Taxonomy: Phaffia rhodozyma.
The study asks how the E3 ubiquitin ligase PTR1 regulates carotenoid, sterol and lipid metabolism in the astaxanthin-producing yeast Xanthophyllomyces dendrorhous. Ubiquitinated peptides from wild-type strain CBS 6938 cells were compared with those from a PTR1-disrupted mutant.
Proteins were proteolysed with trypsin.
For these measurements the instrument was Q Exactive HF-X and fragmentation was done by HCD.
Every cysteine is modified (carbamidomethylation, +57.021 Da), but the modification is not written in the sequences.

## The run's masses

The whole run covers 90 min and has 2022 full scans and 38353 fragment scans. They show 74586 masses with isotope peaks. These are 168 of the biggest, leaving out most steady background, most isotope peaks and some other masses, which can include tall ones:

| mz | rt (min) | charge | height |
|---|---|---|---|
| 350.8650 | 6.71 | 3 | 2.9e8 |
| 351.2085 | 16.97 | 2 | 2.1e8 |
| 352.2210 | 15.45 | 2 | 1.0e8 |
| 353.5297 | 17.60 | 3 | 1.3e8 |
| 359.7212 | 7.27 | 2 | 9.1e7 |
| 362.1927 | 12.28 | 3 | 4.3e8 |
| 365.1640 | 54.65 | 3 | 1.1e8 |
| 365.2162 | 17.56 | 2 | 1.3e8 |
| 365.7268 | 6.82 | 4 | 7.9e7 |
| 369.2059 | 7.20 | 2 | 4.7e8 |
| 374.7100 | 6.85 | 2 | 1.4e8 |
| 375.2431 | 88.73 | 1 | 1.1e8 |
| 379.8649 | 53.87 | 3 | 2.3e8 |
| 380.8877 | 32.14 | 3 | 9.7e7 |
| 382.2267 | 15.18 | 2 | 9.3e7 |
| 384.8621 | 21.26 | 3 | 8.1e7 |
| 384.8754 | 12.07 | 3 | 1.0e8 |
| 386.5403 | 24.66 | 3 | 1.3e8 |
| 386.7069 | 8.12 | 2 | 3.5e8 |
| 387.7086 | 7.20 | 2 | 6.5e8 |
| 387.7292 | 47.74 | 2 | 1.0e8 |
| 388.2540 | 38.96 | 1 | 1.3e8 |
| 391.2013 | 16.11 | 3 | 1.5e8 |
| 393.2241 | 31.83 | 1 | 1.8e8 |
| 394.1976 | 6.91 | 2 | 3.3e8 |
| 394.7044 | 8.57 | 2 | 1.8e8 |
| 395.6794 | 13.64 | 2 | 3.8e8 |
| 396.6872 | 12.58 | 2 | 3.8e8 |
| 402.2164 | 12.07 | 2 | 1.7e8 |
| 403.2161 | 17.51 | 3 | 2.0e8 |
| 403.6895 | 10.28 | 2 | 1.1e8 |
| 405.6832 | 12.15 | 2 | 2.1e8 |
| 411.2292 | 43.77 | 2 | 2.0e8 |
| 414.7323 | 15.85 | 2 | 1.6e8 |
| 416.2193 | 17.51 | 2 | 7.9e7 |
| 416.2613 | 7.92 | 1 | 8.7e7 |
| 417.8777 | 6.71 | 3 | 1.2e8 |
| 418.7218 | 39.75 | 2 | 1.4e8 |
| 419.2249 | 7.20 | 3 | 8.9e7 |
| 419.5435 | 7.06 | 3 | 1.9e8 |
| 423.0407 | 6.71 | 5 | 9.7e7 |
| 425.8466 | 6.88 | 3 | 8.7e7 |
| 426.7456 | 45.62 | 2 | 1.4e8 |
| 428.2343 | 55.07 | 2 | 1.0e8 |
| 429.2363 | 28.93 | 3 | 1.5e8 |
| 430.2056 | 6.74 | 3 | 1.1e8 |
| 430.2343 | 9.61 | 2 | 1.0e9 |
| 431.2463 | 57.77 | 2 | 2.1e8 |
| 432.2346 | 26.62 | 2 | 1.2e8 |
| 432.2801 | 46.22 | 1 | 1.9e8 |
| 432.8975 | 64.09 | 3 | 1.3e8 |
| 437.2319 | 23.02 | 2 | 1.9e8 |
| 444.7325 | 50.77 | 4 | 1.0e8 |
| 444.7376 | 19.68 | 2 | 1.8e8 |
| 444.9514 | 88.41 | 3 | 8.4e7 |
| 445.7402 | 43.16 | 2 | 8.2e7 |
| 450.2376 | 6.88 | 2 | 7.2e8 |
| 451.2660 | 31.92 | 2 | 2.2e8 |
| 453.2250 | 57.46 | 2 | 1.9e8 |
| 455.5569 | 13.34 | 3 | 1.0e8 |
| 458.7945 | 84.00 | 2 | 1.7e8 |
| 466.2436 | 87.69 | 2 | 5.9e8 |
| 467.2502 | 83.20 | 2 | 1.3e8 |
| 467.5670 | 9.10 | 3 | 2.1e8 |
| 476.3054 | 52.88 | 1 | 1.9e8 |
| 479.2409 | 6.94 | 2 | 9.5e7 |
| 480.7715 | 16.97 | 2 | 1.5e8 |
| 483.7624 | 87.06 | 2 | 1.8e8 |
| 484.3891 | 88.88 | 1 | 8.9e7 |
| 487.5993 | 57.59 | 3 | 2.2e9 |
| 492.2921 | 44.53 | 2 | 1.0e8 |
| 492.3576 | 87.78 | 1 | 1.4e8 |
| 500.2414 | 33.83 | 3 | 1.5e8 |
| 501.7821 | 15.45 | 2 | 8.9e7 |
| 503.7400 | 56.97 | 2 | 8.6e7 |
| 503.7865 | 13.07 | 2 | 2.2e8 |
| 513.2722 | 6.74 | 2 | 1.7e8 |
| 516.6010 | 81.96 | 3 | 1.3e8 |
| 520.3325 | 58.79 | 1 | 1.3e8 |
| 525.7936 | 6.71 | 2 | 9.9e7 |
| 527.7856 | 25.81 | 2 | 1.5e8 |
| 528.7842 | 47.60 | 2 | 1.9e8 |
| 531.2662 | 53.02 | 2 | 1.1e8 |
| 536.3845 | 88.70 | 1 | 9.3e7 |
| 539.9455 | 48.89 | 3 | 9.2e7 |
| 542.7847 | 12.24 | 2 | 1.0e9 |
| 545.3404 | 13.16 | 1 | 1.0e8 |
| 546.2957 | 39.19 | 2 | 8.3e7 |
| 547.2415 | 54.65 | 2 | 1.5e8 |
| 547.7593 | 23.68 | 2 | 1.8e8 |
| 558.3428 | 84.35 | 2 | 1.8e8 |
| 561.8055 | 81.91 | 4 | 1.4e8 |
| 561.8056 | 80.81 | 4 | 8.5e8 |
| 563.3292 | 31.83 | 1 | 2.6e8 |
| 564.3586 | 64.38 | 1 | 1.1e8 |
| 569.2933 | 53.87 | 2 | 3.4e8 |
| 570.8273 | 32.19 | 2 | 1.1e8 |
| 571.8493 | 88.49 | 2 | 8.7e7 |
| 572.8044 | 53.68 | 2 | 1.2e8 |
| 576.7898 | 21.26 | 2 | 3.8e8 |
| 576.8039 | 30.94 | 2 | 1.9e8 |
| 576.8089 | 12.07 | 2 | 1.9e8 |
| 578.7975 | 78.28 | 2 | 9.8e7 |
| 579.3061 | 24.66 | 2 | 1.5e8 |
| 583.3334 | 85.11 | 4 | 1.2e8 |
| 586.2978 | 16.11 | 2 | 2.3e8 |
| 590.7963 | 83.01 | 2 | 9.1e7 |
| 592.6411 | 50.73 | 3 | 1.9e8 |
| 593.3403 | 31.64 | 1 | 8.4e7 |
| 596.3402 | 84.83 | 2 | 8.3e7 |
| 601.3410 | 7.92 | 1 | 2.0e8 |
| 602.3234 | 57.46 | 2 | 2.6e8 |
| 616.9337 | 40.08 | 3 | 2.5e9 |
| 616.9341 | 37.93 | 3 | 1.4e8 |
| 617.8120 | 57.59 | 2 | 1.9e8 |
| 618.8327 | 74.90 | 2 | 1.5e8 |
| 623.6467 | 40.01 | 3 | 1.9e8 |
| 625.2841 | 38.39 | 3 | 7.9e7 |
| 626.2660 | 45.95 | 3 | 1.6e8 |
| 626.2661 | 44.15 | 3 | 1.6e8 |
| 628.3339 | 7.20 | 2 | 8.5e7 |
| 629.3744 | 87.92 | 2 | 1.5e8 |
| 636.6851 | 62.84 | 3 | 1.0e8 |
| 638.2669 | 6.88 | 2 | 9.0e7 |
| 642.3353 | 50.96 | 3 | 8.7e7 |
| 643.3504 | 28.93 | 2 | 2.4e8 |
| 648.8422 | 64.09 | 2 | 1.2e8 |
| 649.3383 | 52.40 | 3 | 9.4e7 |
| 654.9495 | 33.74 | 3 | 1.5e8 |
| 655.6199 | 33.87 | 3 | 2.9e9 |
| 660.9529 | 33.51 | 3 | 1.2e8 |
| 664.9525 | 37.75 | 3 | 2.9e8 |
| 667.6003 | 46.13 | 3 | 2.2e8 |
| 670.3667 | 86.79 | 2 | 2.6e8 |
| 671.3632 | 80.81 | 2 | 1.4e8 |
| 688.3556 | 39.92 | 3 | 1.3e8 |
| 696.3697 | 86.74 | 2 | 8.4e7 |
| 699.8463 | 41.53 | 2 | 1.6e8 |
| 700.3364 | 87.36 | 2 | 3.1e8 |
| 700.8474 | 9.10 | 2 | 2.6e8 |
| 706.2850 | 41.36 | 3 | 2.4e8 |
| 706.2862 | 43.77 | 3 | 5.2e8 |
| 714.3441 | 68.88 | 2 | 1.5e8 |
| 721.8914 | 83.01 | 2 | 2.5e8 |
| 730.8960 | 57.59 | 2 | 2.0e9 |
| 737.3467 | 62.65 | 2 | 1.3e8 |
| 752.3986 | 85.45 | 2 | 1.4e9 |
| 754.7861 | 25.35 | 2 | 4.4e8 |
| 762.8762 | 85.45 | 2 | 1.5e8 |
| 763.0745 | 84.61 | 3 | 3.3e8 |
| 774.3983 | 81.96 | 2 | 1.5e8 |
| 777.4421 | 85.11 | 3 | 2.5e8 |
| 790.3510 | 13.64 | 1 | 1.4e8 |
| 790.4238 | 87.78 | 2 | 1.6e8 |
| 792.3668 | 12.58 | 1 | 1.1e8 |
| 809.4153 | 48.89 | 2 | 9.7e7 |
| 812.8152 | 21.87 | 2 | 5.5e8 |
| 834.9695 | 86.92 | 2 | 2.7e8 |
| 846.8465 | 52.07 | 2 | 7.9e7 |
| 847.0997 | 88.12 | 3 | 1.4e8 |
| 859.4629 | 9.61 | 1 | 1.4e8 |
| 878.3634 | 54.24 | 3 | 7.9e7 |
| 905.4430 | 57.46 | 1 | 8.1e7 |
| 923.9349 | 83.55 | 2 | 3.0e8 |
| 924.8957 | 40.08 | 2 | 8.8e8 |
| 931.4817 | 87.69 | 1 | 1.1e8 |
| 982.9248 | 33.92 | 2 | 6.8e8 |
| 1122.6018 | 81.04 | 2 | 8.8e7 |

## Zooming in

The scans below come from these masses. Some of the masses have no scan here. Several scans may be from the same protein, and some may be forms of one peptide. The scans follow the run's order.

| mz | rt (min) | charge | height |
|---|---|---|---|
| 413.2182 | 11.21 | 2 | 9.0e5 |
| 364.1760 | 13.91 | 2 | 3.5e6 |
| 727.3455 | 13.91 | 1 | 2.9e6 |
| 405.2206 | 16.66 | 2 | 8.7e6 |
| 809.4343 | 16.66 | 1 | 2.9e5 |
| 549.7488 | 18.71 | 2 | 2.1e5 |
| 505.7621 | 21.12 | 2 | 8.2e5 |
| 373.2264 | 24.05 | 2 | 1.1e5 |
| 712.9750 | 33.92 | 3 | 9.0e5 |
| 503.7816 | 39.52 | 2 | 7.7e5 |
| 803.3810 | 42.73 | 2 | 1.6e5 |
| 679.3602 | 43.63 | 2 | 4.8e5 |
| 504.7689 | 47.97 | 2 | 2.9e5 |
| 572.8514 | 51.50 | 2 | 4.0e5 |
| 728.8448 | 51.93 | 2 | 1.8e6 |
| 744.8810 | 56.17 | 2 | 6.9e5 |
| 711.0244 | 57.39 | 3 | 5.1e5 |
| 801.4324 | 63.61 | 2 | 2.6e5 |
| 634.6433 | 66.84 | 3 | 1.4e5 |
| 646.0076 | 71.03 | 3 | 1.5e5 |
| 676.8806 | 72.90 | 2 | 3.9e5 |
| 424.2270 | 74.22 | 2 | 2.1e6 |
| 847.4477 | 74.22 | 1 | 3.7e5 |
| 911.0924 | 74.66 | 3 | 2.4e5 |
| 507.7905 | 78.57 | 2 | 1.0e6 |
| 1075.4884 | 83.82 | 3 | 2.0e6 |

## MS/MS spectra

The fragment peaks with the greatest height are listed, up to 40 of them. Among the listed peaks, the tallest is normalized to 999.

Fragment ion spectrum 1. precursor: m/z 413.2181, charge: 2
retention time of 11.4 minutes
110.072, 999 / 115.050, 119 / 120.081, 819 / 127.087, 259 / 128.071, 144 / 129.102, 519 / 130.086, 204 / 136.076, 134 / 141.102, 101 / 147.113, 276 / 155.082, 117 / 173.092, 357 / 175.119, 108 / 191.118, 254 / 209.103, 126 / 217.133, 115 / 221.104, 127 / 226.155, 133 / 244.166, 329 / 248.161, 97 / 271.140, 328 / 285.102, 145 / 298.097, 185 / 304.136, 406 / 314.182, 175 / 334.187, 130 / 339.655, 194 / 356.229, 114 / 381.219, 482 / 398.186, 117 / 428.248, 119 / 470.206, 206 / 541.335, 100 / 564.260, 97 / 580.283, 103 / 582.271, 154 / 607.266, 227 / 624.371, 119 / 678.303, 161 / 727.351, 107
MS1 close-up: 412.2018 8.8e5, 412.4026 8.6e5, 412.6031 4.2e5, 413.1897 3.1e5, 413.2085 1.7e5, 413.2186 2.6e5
Putative peptide: HM(ox)IPSPK
Est. probability: 99%
Fragment assignments: 110.072 = imm(H), 129.102 = y1-H2O, 130.086 = y1-NH3, 147.113 = y1, 221.104 = b2-CH4SO, 226.155 = y2-H2O, 244.166 = y2, 285.102 = b2, 334.187 = b3-CH4SO, 381.219 = p-CH4SO²⁺, 398.186 = b3, 428.248 = y4, 541.335 = y5, 564.260 = b5-H2O, 582.271 = b5, 624.371 = y6-CH4SO

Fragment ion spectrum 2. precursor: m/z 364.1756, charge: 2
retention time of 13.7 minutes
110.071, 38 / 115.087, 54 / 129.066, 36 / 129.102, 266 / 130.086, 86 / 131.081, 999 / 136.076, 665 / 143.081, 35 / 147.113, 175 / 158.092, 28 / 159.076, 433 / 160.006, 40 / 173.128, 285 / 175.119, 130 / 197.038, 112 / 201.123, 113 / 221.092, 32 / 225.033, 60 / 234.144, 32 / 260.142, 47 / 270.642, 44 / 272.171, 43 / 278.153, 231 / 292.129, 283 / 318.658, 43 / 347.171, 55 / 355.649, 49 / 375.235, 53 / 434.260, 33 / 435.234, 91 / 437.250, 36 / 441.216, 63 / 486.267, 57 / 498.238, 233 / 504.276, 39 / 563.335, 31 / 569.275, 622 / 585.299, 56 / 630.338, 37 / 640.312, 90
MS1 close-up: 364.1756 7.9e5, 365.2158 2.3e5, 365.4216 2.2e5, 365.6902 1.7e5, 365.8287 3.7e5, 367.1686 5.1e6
Putative peptide: SAAGYMK
Est. probability: 99%
Fragment assignments: 115.087 = AA-CO internal, 129.066 = AG internal, 129.102 = y1-H2O, 130.086 = y1-NH3, 131.081 = a2, 136.076 = imm(Y), 143.081 = AA internal, 147.113 = y1, 159.076 = b2, 221.092 = GY internal, 260.142 = y2-H2O, 278.153 = y2, 292.129 = AGY internal, 441.216 = y3, 498.238 = y4, 569.275 = y5, 640.312 = y6

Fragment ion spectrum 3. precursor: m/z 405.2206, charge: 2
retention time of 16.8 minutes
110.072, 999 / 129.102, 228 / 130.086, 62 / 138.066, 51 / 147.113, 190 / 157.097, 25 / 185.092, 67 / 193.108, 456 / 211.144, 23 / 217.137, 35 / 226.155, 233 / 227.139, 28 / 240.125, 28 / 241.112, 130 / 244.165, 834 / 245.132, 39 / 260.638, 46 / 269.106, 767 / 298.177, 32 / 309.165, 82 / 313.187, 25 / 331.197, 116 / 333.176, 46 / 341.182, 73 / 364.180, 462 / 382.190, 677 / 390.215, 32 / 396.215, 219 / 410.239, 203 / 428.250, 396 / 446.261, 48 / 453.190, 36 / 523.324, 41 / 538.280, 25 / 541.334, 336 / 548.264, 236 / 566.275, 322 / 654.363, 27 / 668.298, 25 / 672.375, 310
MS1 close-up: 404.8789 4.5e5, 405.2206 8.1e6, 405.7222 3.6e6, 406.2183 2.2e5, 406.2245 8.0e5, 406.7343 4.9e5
Against scan 1, this peptide measures about 16.00 Da lighter. The peaks in common include that scan's y1, y2, y4 and y5. Shifted by that mass: that scan's b2 to 269.106, b3 to 382.190, b5 to 566.275.
Putative peptide: HMIPSPK
Est. probability: 99%
Fragment assignments: 110.072 = imm(H), 129.102 = y1-H2O, 130.086 = y1-NH3, 147.113 = y1, 157.097 = PS-CO internal, 185.092 = PS internal, 211.144 = IP internal, 217.137 = MI-CO internal, 226.155 = y2-H2O, 227.139 = y2-NH3, 240.125 = b4²⁺, 241.112 = a2, 244.165 = y2, 245.132 = MI internal, 269.106 = b2, 298.177 = IPS internal, 313.187 = y3-H2O, 331.197 = y3, 364.180 = b3-H2O, 382.190 = b3, 396.215 = p-H2O²⁺, 410.239 = y4-H2O, 428.250 = y4, 523.324 = y5-H2O, 538.280 = a5, 541.334 = y5, 548.264 = b5-H2O, 566.275 = b5, 654.363 = y6-H2O, 672.375 = y6

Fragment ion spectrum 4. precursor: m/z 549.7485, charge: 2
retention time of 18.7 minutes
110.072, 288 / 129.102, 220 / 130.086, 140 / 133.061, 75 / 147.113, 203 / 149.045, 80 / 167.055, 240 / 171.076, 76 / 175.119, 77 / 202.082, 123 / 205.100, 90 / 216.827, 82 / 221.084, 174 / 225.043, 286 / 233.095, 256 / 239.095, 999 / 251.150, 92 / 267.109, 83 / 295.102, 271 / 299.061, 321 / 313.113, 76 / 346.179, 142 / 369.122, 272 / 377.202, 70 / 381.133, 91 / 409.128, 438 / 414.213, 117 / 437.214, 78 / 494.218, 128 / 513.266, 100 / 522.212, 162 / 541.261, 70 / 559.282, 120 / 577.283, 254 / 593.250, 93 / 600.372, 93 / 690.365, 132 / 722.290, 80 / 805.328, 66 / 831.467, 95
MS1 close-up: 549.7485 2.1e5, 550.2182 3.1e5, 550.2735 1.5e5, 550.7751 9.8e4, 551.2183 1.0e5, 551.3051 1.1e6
Putative peptide: (pyro)-QCHIAETEK
Est. probability: 99%
Fragment assignments: 110.072 = imm(H), 129.102 = y1-H2O, 130.086 = y1-NH3, 147.113 = y1, 377.202 = y3, 381.133 = a3, 409.128 = b3, 414.213 = y7²⁺, 494.218 = a4, 522.212 = b4, 577.283 = y5, 593.250 = b5, 690.365 = y6, 722.290 = b6, 805.328 = b7-H2O

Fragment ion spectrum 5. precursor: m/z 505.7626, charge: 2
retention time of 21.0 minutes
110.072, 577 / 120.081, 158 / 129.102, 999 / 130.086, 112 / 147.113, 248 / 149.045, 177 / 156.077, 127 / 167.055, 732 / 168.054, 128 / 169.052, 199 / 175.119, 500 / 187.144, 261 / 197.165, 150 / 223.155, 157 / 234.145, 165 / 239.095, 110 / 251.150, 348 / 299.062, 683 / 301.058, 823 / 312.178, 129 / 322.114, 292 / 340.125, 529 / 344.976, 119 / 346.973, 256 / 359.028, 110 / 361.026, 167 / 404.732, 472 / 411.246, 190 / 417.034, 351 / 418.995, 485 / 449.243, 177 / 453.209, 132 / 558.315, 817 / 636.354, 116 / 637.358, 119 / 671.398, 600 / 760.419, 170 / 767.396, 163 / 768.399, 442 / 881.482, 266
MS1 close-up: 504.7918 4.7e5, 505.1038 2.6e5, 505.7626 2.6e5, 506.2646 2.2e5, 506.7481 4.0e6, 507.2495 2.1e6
Putative peptide: SDHLFVHR
Est. probability: 99%
Fragment assignments: 110.072 = imm(H), 120.081 = imm(F), 175.119 = y1, 312.178 = y2, 322.114 = b3-H2O, 340.125 = b3, 404.732 = y6²⁺, 411.246 = y3, 453.209 = b4, 558.315 = y4, 671.398 = y5

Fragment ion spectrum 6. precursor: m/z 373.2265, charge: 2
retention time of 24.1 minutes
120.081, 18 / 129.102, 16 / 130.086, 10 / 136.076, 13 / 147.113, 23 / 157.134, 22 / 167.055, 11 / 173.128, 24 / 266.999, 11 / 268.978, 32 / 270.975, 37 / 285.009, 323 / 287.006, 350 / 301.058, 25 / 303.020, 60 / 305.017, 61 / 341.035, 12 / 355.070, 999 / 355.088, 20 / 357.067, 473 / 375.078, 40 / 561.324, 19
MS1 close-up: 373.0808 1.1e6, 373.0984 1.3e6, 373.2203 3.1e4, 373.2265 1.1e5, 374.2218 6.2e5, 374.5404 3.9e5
Putative peptide: ALLETAK
Est. probability: 90%
Fragment assignments: 129.102 = y1-H2O, 130.086 = y1-NH3, 147.113 = y1, 157.134 = a2, 561.324 = y5

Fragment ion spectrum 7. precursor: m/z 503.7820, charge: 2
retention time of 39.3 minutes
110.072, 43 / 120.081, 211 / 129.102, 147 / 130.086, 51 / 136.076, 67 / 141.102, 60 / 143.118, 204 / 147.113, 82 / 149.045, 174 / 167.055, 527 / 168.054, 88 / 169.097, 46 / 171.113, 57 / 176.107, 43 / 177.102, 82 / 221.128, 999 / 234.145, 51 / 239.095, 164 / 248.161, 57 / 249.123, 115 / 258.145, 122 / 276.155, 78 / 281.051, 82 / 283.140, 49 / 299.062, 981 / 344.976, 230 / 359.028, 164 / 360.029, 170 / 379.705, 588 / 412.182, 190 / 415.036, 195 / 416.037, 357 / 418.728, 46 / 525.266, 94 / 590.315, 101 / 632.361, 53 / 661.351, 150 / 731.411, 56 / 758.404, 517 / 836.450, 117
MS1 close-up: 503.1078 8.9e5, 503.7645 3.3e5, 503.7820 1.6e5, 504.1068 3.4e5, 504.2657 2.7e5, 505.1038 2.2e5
Putative peptide: GLGFIKDEK
Est. probability: 90%
Fragment assignments: 120.081 = imm(F), 129.102 = y1-H2O, 130.086 = y1-NH3, 143.118 = a2, 147.113 = y1, 171.113 = b2, 258.145 = y2-H2O, 276.155 = y2, 418.728 = y7²⁺, 632.361 = y5, 731.411 = b7, 836.450 = y7

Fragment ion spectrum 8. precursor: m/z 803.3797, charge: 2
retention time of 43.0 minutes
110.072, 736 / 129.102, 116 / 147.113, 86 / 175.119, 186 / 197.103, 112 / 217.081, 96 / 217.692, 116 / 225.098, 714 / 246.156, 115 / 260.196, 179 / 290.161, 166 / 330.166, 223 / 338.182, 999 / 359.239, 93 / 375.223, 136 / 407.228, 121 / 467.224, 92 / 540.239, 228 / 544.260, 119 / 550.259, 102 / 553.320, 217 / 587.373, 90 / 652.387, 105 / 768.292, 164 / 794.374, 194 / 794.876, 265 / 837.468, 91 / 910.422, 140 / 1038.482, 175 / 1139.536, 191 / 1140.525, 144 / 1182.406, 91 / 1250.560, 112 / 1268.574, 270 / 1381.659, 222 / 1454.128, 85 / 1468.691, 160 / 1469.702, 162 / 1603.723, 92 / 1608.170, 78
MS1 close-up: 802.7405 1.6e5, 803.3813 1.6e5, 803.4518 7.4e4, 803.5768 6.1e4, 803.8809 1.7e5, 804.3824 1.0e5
Putative peptide: HSIETGAGVVDSDYR
Est. probability: 99%
Fragment assignments: 110.072 = imm(H), 175.119 = y1, 197.103 = a2, 225.098 = b2, 330.166 = SIE internal, 338.182 = b3, 467.224 = b4, 540.239 = y4, 550.259 = b5-H2O, 794.374 = p-H2O²⁺, 794.876 = p-H2O²⁺+i, 910.422 = y8, 1038.482 = y10, 1139.536 = y11, 1250.560 = b13-H2O, 1268.574 = b13, 1381.659 = y13, 1468.691 = y14, 1469.702 = y14+i

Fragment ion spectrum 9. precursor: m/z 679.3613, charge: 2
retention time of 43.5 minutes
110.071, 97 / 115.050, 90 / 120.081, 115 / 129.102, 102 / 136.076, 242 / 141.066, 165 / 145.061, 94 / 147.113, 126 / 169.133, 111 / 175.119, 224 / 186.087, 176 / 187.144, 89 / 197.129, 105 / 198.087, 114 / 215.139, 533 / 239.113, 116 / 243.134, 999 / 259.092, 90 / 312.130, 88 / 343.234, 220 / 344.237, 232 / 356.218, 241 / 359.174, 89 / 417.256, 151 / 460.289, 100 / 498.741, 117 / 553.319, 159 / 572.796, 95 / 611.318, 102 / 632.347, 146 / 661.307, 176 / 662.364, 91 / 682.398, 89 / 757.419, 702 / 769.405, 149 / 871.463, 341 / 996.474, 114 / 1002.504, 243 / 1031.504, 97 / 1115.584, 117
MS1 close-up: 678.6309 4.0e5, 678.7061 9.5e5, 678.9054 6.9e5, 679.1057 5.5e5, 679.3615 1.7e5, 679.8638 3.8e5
Putative peptide: IEIMNPAEK(gg)AK
Est. probability: 99%
Fragment assignments: 129.102 = y1-H2O, 147.113 = y1, 215.139 = a2, 243.134 = b2, 356.218 = b3, 359.174 = IMN internal, 460.289 = y3, 611.318 = PAEK(gg)A internal, 757.419 = y6, 871.463 = y7, 1002.504 = y8, 1115.584 = y9

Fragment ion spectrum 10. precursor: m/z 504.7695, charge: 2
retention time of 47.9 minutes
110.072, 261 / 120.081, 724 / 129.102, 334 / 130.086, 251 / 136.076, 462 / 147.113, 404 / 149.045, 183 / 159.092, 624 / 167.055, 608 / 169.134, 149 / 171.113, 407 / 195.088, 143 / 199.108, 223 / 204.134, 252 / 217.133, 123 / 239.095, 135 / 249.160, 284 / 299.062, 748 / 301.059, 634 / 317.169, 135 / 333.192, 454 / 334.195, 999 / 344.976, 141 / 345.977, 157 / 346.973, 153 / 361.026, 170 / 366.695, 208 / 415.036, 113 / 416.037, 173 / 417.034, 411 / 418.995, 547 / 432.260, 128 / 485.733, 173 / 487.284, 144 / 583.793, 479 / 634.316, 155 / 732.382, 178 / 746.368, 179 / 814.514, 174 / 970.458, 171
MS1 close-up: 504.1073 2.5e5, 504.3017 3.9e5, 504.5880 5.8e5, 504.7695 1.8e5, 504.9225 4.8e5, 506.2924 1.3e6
Putative peptide: YIHYWVK
Est. probability: 35%
Fragment assignments: 110.072 = imm(H), 129.102 = y1-H2O, 130.086 = y1-NH3, 136.076 = imm(Y), 147.113 = y1, 159.092 = imm(W), 249.160 = a2, 366.695 = y5²⁺, 432.260 = y3, 732.382 = y5

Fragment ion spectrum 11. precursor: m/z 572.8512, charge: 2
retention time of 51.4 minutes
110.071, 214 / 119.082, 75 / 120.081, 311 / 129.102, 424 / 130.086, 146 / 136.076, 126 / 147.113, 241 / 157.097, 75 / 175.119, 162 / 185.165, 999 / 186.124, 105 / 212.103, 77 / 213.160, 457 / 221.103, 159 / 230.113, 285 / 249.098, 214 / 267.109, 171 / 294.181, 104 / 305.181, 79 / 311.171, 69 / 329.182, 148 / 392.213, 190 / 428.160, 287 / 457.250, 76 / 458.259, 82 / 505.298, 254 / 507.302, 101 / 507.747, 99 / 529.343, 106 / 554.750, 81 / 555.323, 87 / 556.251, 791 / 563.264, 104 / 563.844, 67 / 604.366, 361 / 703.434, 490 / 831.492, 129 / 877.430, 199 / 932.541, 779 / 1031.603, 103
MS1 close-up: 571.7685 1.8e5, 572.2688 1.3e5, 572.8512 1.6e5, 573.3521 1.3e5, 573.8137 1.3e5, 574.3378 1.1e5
Putative peptide: IVTQVVLSGTK
Est. probability: 99%
Fragment assignments: 129.102 = y1-H2O, 130.086 = y1-NH3, 147.113 = y1, 185.165 = a2, 212.103 = TQ-H2O internal, 213.160 = b2, 230.113 = TQ internal, 305.181 = y3, 311.171 = VTQ-H2O internal, 329.182 = VTQ internal, 392.213 = y4, 458.259 = y9-NH3²⁺, 505.298 = y5, 507.302 = y10-H2O²⁺, 563.844 = p-H2O²⁺, 604.366 = y6, 703.434 = y7, 831.492 = y8, 932.541 = y9, 1031.603 = y10

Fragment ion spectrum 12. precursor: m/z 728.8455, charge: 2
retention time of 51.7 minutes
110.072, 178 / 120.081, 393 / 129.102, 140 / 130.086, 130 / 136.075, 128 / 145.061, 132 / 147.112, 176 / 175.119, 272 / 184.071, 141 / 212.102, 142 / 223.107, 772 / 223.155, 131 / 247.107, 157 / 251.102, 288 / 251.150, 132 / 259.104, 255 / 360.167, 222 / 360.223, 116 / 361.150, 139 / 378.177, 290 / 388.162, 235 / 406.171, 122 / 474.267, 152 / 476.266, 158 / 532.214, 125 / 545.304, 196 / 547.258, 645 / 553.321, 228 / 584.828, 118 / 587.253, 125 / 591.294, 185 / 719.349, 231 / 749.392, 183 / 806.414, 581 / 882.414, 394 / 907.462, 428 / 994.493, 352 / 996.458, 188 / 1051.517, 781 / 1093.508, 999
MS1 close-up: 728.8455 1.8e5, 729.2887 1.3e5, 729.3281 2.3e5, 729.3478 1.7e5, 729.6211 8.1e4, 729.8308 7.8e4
Putative peptide: GSGGFGSTGGFANNVK
Est. probability: 99%
Fragment assignments: 120.081 = imm(F), 129.102 = y1-H2O, 130.086 = y1-NH3, 145.061 = b2, 147.112 = y1, 184.071 = b3-H2O, 259.104 = b4, 360.223 = y3, 378.177 = a5, 388.162 = b5-H2O, 406.171 = b5, 474.267 = y4, 532.214 = b7-H2O, 545.304 = y5, 749.392 = y7, 806.414 = y8, 907.462 = y9, 994.493 = y10, 1051.517 = y11
Apparently also in the isolation window: SYNPNYQDMAVR [z=2] - 175.119 = y1, 251.102 = b2, 476.266 = y4, 591.294 = y5, 719.349 = y6, 882.414 = y7, 996.458 = y8, 1093.508 = y9

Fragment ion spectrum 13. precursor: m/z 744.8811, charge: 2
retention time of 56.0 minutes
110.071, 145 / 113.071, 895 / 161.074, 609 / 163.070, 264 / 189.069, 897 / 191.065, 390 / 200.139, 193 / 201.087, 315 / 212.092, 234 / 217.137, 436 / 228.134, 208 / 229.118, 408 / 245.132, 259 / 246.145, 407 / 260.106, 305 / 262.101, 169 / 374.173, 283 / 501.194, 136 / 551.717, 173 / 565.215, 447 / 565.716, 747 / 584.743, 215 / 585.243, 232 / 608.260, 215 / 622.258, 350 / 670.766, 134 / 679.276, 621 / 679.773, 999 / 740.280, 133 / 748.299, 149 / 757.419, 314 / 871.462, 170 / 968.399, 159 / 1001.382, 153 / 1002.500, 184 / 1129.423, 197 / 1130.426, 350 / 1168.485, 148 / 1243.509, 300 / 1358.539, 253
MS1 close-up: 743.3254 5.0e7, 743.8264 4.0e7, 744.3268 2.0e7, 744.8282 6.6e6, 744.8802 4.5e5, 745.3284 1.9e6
Compared with scan 9, this peptide measures about 131.04 Da heavier. Shared peaks include scan 9's y6, y7 and y8. Shifted by that mass: that scan's b2 to 374.173 (b3 here).
Putative peptide: MIEIMNPAEK(gg)AK
Est. probability: 70%
Alternative assignments: MIEIMNPAEKAK(gg) 20%
Fragment assignments under the best match: 200.139 = y2-H2O, 217.137 = a2, 245.132 = b2, 374.173 = b3, 757.419 = y6, 871.462 = y7, 1002.500 = y8

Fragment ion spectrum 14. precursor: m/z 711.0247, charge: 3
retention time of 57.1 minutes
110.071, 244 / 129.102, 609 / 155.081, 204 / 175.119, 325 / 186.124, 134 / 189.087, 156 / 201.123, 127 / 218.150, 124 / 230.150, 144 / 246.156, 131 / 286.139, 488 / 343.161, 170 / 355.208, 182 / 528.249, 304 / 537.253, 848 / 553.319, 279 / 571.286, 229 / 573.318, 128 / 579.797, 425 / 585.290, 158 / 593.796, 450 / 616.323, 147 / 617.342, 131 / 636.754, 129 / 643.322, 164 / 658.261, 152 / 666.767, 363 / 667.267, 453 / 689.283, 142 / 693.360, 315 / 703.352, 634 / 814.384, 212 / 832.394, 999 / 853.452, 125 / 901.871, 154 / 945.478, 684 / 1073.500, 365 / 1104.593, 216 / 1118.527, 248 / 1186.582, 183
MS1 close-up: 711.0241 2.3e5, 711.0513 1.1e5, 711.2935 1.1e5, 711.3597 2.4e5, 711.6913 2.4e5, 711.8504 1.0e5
Putative peptide: TKEFHQTSNILESFNHAK
Est. probability: 99%
Fragment assignments: 110.071 = imm(H), 129.102 = y1-H2O, 189.087 = TS internal, 201.123 = y2-NH3, 218.150 = y2, 230.150 = b2, 355.208 = y3, 528.249 = b9-H2O²⁺, 537.253 = b9²⁺, 593.796 = b10²⁺, 616.323 = y5, 643.322 = b5, 703.352 = y6, 814.384 = y7-H2O, 832.394 = y7, 945.478 = y8, 1073.500 = b9, 1186.582 = b10

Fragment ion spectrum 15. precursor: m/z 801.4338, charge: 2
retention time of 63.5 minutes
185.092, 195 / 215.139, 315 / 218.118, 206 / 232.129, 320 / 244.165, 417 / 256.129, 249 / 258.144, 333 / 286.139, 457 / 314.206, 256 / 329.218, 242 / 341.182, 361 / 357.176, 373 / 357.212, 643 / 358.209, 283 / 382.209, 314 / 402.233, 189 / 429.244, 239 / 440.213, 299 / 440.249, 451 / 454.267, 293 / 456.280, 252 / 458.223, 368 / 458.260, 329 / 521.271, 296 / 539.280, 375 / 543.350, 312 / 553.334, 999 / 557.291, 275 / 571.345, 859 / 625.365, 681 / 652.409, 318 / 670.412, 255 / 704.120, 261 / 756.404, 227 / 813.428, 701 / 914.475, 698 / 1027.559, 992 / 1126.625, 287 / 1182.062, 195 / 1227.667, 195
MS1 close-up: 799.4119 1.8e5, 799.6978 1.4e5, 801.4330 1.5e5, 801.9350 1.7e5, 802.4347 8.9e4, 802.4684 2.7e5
Putative peptide: TTTATVITGMPVANPK
Est. probability: 99%
Fragment assignments: 185.092 = b2-H2O, 215.139 = IT internal, 244.165 = y2, 286.139 = b3-H2O, 314.206 = TVI internal, 341.182 = y3-NH3, 357.176 = b4-H2O, 358.209 = y3, 382.209 = PVAN internal, 429.244 = y4, 458.223 = b5-H2O, 557.291 = b6-H2O, 625.365 = y6, 756.404 = y7, 813.428 = y8, 914.475 = y9, 1027.559 = y10, 1126.625 = y11, 1227.667 = y12

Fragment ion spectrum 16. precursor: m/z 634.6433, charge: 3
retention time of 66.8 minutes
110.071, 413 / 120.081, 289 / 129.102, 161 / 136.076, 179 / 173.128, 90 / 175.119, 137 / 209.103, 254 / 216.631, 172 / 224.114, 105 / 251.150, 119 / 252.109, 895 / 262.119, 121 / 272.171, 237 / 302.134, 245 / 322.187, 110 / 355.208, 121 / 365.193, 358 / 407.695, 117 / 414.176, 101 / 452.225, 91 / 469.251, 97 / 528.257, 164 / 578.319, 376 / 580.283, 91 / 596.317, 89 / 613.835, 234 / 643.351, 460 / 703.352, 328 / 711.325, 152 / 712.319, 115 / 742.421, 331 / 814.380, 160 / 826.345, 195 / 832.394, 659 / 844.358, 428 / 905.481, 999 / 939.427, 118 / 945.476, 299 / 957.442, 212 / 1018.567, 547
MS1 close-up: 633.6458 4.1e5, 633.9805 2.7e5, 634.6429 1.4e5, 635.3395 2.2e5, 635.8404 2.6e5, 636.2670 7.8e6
Relative to scan 14, this peptide measures about 229.14 Da lighter. Shared peaks include that scan's y3, y6, y7 and y8. Shifted by that mass: that scan's b5 to 414.176 (b3 here), b9 to 844.358 (b7 here), b10 to 957.442 (b8 here).
Putative peptide: EFHQTSNILESFNHAK
Est. probability: 90%
Fragment assignments: 110.071 = imm(H), 120.081 = imm(F), 129.102 = y1-H2O, 355.208 = y3, 407.695 = y7-H2O²⁺, 414.176 = b3, 452.225 = y4-NH3, 469.251 = y4, 703.352 = y6, 814.380 = y7-H2O, 826.345 = b7-H2O, 832.394 = y7, 844.358 = b7, 939.427 = b8-H2O, 945.476 = y8, 957.442 = b8

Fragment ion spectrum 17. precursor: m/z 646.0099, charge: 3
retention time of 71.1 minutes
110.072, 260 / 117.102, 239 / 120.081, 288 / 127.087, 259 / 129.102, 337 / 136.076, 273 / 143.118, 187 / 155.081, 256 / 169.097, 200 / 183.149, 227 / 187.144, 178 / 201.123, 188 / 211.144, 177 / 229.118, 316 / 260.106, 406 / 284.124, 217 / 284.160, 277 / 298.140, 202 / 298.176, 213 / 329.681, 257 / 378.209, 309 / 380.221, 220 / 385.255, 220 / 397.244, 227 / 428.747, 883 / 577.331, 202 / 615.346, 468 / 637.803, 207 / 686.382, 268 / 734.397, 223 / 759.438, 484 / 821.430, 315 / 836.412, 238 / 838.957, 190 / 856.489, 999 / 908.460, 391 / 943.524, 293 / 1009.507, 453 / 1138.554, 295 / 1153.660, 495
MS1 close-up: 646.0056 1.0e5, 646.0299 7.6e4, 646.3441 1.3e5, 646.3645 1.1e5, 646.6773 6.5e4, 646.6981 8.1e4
Putative peptide: VCLIVHDGWGIAPAKGDK
Est. probability: 60%
Fragment assignments: 110.072 = imm(H), 129.102 = y1-H2O, 260.106 = b2, 428.747 = y9²⁺, 615.346 = y6, 686.382 = y7, 838.957 = y16²⁺, 856.489 = y9

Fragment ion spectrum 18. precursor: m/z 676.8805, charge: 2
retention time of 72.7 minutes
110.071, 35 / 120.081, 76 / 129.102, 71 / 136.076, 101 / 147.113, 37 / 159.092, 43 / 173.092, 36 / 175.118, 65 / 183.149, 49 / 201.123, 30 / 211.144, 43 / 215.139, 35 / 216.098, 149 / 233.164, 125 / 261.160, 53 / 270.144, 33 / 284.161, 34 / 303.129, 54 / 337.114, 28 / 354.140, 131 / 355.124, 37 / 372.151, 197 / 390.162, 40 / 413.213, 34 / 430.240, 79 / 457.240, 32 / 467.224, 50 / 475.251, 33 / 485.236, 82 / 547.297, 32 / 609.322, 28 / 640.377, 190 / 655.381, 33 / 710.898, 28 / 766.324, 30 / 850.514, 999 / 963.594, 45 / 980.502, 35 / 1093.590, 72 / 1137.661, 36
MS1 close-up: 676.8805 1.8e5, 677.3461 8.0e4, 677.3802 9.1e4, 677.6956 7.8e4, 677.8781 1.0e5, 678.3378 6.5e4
Putative peptide: TNSSIPIPIPASR
Est. probability: 99%
Fragment assignments: 175.118 = y1, 183.149 = IP-CO internal, 201.123 = SI internal, 211.144 = IP internal, 216.098 = b2, 303.129 = b3, 372.151 = b4-H2O, 390.162 = b4, 413.213 = y4-NH3, 430.240 = y4, 485.236 = b5-H2O, 640.377 = y6, 850.514 = y8, 963.594 = y9, 1137.661 = y11

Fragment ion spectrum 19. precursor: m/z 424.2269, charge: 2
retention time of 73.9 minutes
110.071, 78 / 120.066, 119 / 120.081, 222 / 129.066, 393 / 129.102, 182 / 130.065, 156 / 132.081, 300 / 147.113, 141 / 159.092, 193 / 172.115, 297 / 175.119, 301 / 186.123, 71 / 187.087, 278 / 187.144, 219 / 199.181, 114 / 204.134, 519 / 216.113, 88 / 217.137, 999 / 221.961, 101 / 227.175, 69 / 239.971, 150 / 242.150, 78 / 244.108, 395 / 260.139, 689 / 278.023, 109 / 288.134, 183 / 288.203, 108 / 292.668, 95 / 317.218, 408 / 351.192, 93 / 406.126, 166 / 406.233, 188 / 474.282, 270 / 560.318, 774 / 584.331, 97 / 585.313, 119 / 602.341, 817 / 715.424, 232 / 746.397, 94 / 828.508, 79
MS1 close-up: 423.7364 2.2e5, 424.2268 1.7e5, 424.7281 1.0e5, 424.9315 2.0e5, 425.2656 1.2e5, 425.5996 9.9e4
Putative peptide: TWGWIGK
Est. probability: 99%
Fragment assignments: 129.102 = y1-H2O, 147.113 = y1, 159.092 = imm(W), 186.123 = y2-H2O, 204.134 = y2, 260.139 = a2, 288.134 = b2, 317.218 = y3, 560.318 = y5, 746.397 = y6

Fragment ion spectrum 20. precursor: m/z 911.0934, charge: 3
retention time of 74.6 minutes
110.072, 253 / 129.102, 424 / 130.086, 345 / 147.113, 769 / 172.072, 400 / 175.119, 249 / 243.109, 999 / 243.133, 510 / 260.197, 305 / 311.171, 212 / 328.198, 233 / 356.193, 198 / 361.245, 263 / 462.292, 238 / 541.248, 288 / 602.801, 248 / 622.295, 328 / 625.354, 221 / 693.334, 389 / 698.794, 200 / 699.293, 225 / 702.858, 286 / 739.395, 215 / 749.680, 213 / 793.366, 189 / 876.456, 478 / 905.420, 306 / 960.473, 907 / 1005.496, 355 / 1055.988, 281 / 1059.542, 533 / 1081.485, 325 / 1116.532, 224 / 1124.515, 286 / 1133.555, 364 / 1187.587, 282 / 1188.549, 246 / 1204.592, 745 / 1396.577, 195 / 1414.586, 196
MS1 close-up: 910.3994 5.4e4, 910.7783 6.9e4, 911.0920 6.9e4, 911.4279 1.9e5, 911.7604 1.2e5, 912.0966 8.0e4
Putative peptide: GNAIEHADTTAMDSIAQEHNYTTIK
Est. probability: 99%
Fragment assignments: 110.072 = imm(H), 129.102 = y1-H2O, 130.086 = y1-NH3, 147.113 = y1, 172.072 = b2, 243.109 = b3, 243.133 = IE internal, 260.197 = y2, 328.198 = a4, 356.193 = b4, 361.245 = y3, 462.292 = y4, 541.248 = b11²⁺, 602.801 = y10²⁺, 622.295 = b6, 625.354 = y5, 693.334 = b7, 698.794 = b14-H2O²⁺, 699.293 = b14-NH3²⁺, 702.858 = y12²⁺, 739.395 = y6, 876.456 = y7, 905.420 = p-NH3³⁺, 1005.496 = y8, 1081.485 = b11, 1116.532 = y9-NH3, 1133.555 = y9, 1188.549 = y21²⁺, 1204.592 = y10, 1396.577 = b14-H2O, 1414.586 = b14

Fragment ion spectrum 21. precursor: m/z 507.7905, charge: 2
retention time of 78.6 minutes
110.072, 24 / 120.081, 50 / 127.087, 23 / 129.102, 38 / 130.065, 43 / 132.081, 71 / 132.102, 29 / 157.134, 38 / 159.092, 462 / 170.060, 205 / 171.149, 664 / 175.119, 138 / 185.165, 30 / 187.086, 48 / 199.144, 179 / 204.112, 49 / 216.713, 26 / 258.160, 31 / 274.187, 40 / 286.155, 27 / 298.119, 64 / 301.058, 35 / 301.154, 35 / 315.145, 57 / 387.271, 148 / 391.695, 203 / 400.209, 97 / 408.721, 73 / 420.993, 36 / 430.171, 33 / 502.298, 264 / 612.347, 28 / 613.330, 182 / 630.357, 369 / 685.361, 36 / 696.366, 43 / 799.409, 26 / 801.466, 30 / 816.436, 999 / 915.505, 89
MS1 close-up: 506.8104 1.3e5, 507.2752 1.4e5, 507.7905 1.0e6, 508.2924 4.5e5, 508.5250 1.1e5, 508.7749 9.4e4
Putative peptide: VVWQDIVR
Est. probability: 99%
Fragment assignments: 159.092 = imm(W), 171.149 = a2, 175.119 = y1, 199.144 = b2, 258.160 = VW-CO internal, 274.187 = y2, 286.155 = VW internal, 315.145 = WQ internal, 387.271 = y3, 400.209 = y6-NH3²⁺, 408.721 = y6²⁺, 430.171 = WQD internal, 502.298 = y4, 612.347 = y5-H2O, 613.330 = y5-NH3, 630.357 = y5, 799.409 = y6-NH3, 816.436 = y6, 915.505 = y7

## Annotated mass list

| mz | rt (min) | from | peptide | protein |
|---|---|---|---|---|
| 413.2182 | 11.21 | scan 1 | HM(ox)IPSPK | 2,3-bisphosphoglycerate-independent phosphoglycerate mutase (A0A0F7SGI1) |
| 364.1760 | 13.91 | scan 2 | SAAGYMK | 2,3-bisphosphoglycerate-independent phosphoglycerate mutase (A0A0F7SGI1) |
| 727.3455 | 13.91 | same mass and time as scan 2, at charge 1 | SAAGYMK | 2,3-bisphosphoglycerate-independent phosphoglycerate mutase (A0A0F7SGI1) |
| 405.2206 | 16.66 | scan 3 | HMIPSPK | 2,3-bisphosphoglycerate-independent phosphoglycerate mutase (A0A0F7SGI1) |
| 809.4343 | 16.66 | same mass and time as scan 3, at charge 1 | HMIPSPK | 2,3-bisphosphoglycerate-independent phosphoglycerate mutase (A0A0F7SGI1) |
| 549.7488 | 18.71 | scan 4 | (pyro)-QCHIAETEK | 2,3-bisphosphoglycerate-independent phosphoglycerate mutase (A0A0F7SGI1) |
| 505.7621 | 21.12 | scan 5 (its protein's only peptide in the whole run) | SDHLFVHR | Nadh-ubiquinone oxidoreductase 24 kDa mitochondrial (A0A0F7SQK8) (rests on one peptide) |
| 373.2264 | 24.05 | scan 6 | ALLETAK | 2,3-bisphosphoglycerate-independent phosphoglycerate mutase (A0A0F7SGI1) |
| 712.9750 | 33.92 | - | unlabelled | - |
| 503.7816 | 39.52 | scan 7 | GLGFIKDEK | 2,3-bisphosphoglycerate-independent phosphoglycerate mutase (A0A0F7SGI1) |
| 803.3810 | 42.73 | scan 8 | HSIETGAGVVDSDYR | Deoxyuridine 5'-triphosphate nucleotidohydrolase (A0A0F7SLC9) |
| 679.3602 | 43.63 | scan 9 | IEIMNPAEK(gg)AK | DUF7330 domain-containing protein (A0A0F7SHC5) |
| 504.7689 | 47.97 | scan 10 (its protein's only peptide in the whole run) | YIHYWVK (only a guess) | Phospholipid/glycerol acyltransferase (A0A0F7SNZ2), if the peptide is right (rests on one peptide) |
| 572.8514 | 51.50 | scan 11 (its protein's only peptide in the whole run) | IVTQVVLSGTK | Mitochondrial import inner membrane translocase subunit TIM16 (A0A0F7SMK7) (rests on one peptide) |
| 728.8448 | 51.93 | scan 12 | GSGGFGSTGGFANNVK | Deoxyuridine 5'-triphosphate nucleotidohydrolase (A0A0F7SLC9) |
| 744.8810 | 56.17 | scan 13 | MIEIMNPAEK(gg)AK (site uncertain) | DUF7330 domain-containing protein (A0A0F7SHC5) |
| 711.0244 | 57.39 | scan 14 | TKEFHQTSNILESFNHAK | 2,3-bisphosphoglycerate-independent phosphoglycerate mutase (A0A0F7SGI1) |
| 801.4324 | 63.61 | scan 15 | TTTATVITGMPVANPK | Autophagy-related protein 11 (A0A0F7SK89) |
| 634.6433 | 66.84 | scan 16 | EFHQTSNILESFNHAK | 2,3-bisphosphoglycerate-independent phosphoglycerate mutase (A0A0F7SGI1) |
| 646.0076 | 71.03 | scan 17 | VCLIVHDGWGIAPAKGDK (uncertain) | 2,3-bisphosphoglycerate-independent phosphoglycerate mutase (A0A0F7SGI1), if the peptide is right |
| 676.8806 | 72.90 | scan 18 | TNSSIPIPIPASR | Autophagy-related protein 11 (A0A0F7SK89) |
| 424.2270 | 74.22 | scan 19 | TWGWIGK | DUF7330 domain-containing protein (A0A0F7SHC5) |
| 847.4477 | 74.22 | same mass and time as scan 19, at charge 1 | TWGWIGK | DUF7330 domain-containing protein (A0A0F7SHC5) |
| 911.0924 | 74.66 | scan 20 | GNAIEHADTTAMDSIAQEHNYTTIK | 2,3-bisphosphoglycerate-independent phosphoglycerate mutase (A0A0F7SGI1) |
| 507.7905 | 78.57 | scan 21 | VVWQDIVR | 2,3-bisphosphoglycerate-independent phosphoglycerate mutase (A0A0F7SGI1) |
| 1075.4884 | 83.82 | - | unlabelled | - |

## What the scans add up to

- Scans 1, 2, 3, 4, 6, 7, 14, 16, 20 and 21: 9 peptides of 2,3-bisphosphoglycerate-independent phosphoglycerate mutase (A0A0F7SGI1, Phaffia rhodozyma). These scans cover residues 26-50, 78-85, 92-109, 135-141, 163-169, 325-333, 355-361 and 476-484 of its 525 residues. Scan 17 may belong here too.
- Scans 8 and 12: 2 peptides of Deoxyuridine 5'-triphosphate nucleotidohydrolase (A0A0F7SLC9, Phaffia rhodozyma). These scans cover residues 76-90 and 138-153 of its 175 residues.
- Scans 9, 13 and 19: 3 peptides of DUF7330 domain-containing protein (A0A0F7SHC5, Phaffia rhodozyma). These scans cover residues 1-12 and 445-451 of its 486 residues.
- Scans 15 and 18: 2 peptides of Autophagy-related protein 11 (A0A0F7SK89, Phaffia rhodozyma). These scans cover residues 1084-1112 of its 1255 residues.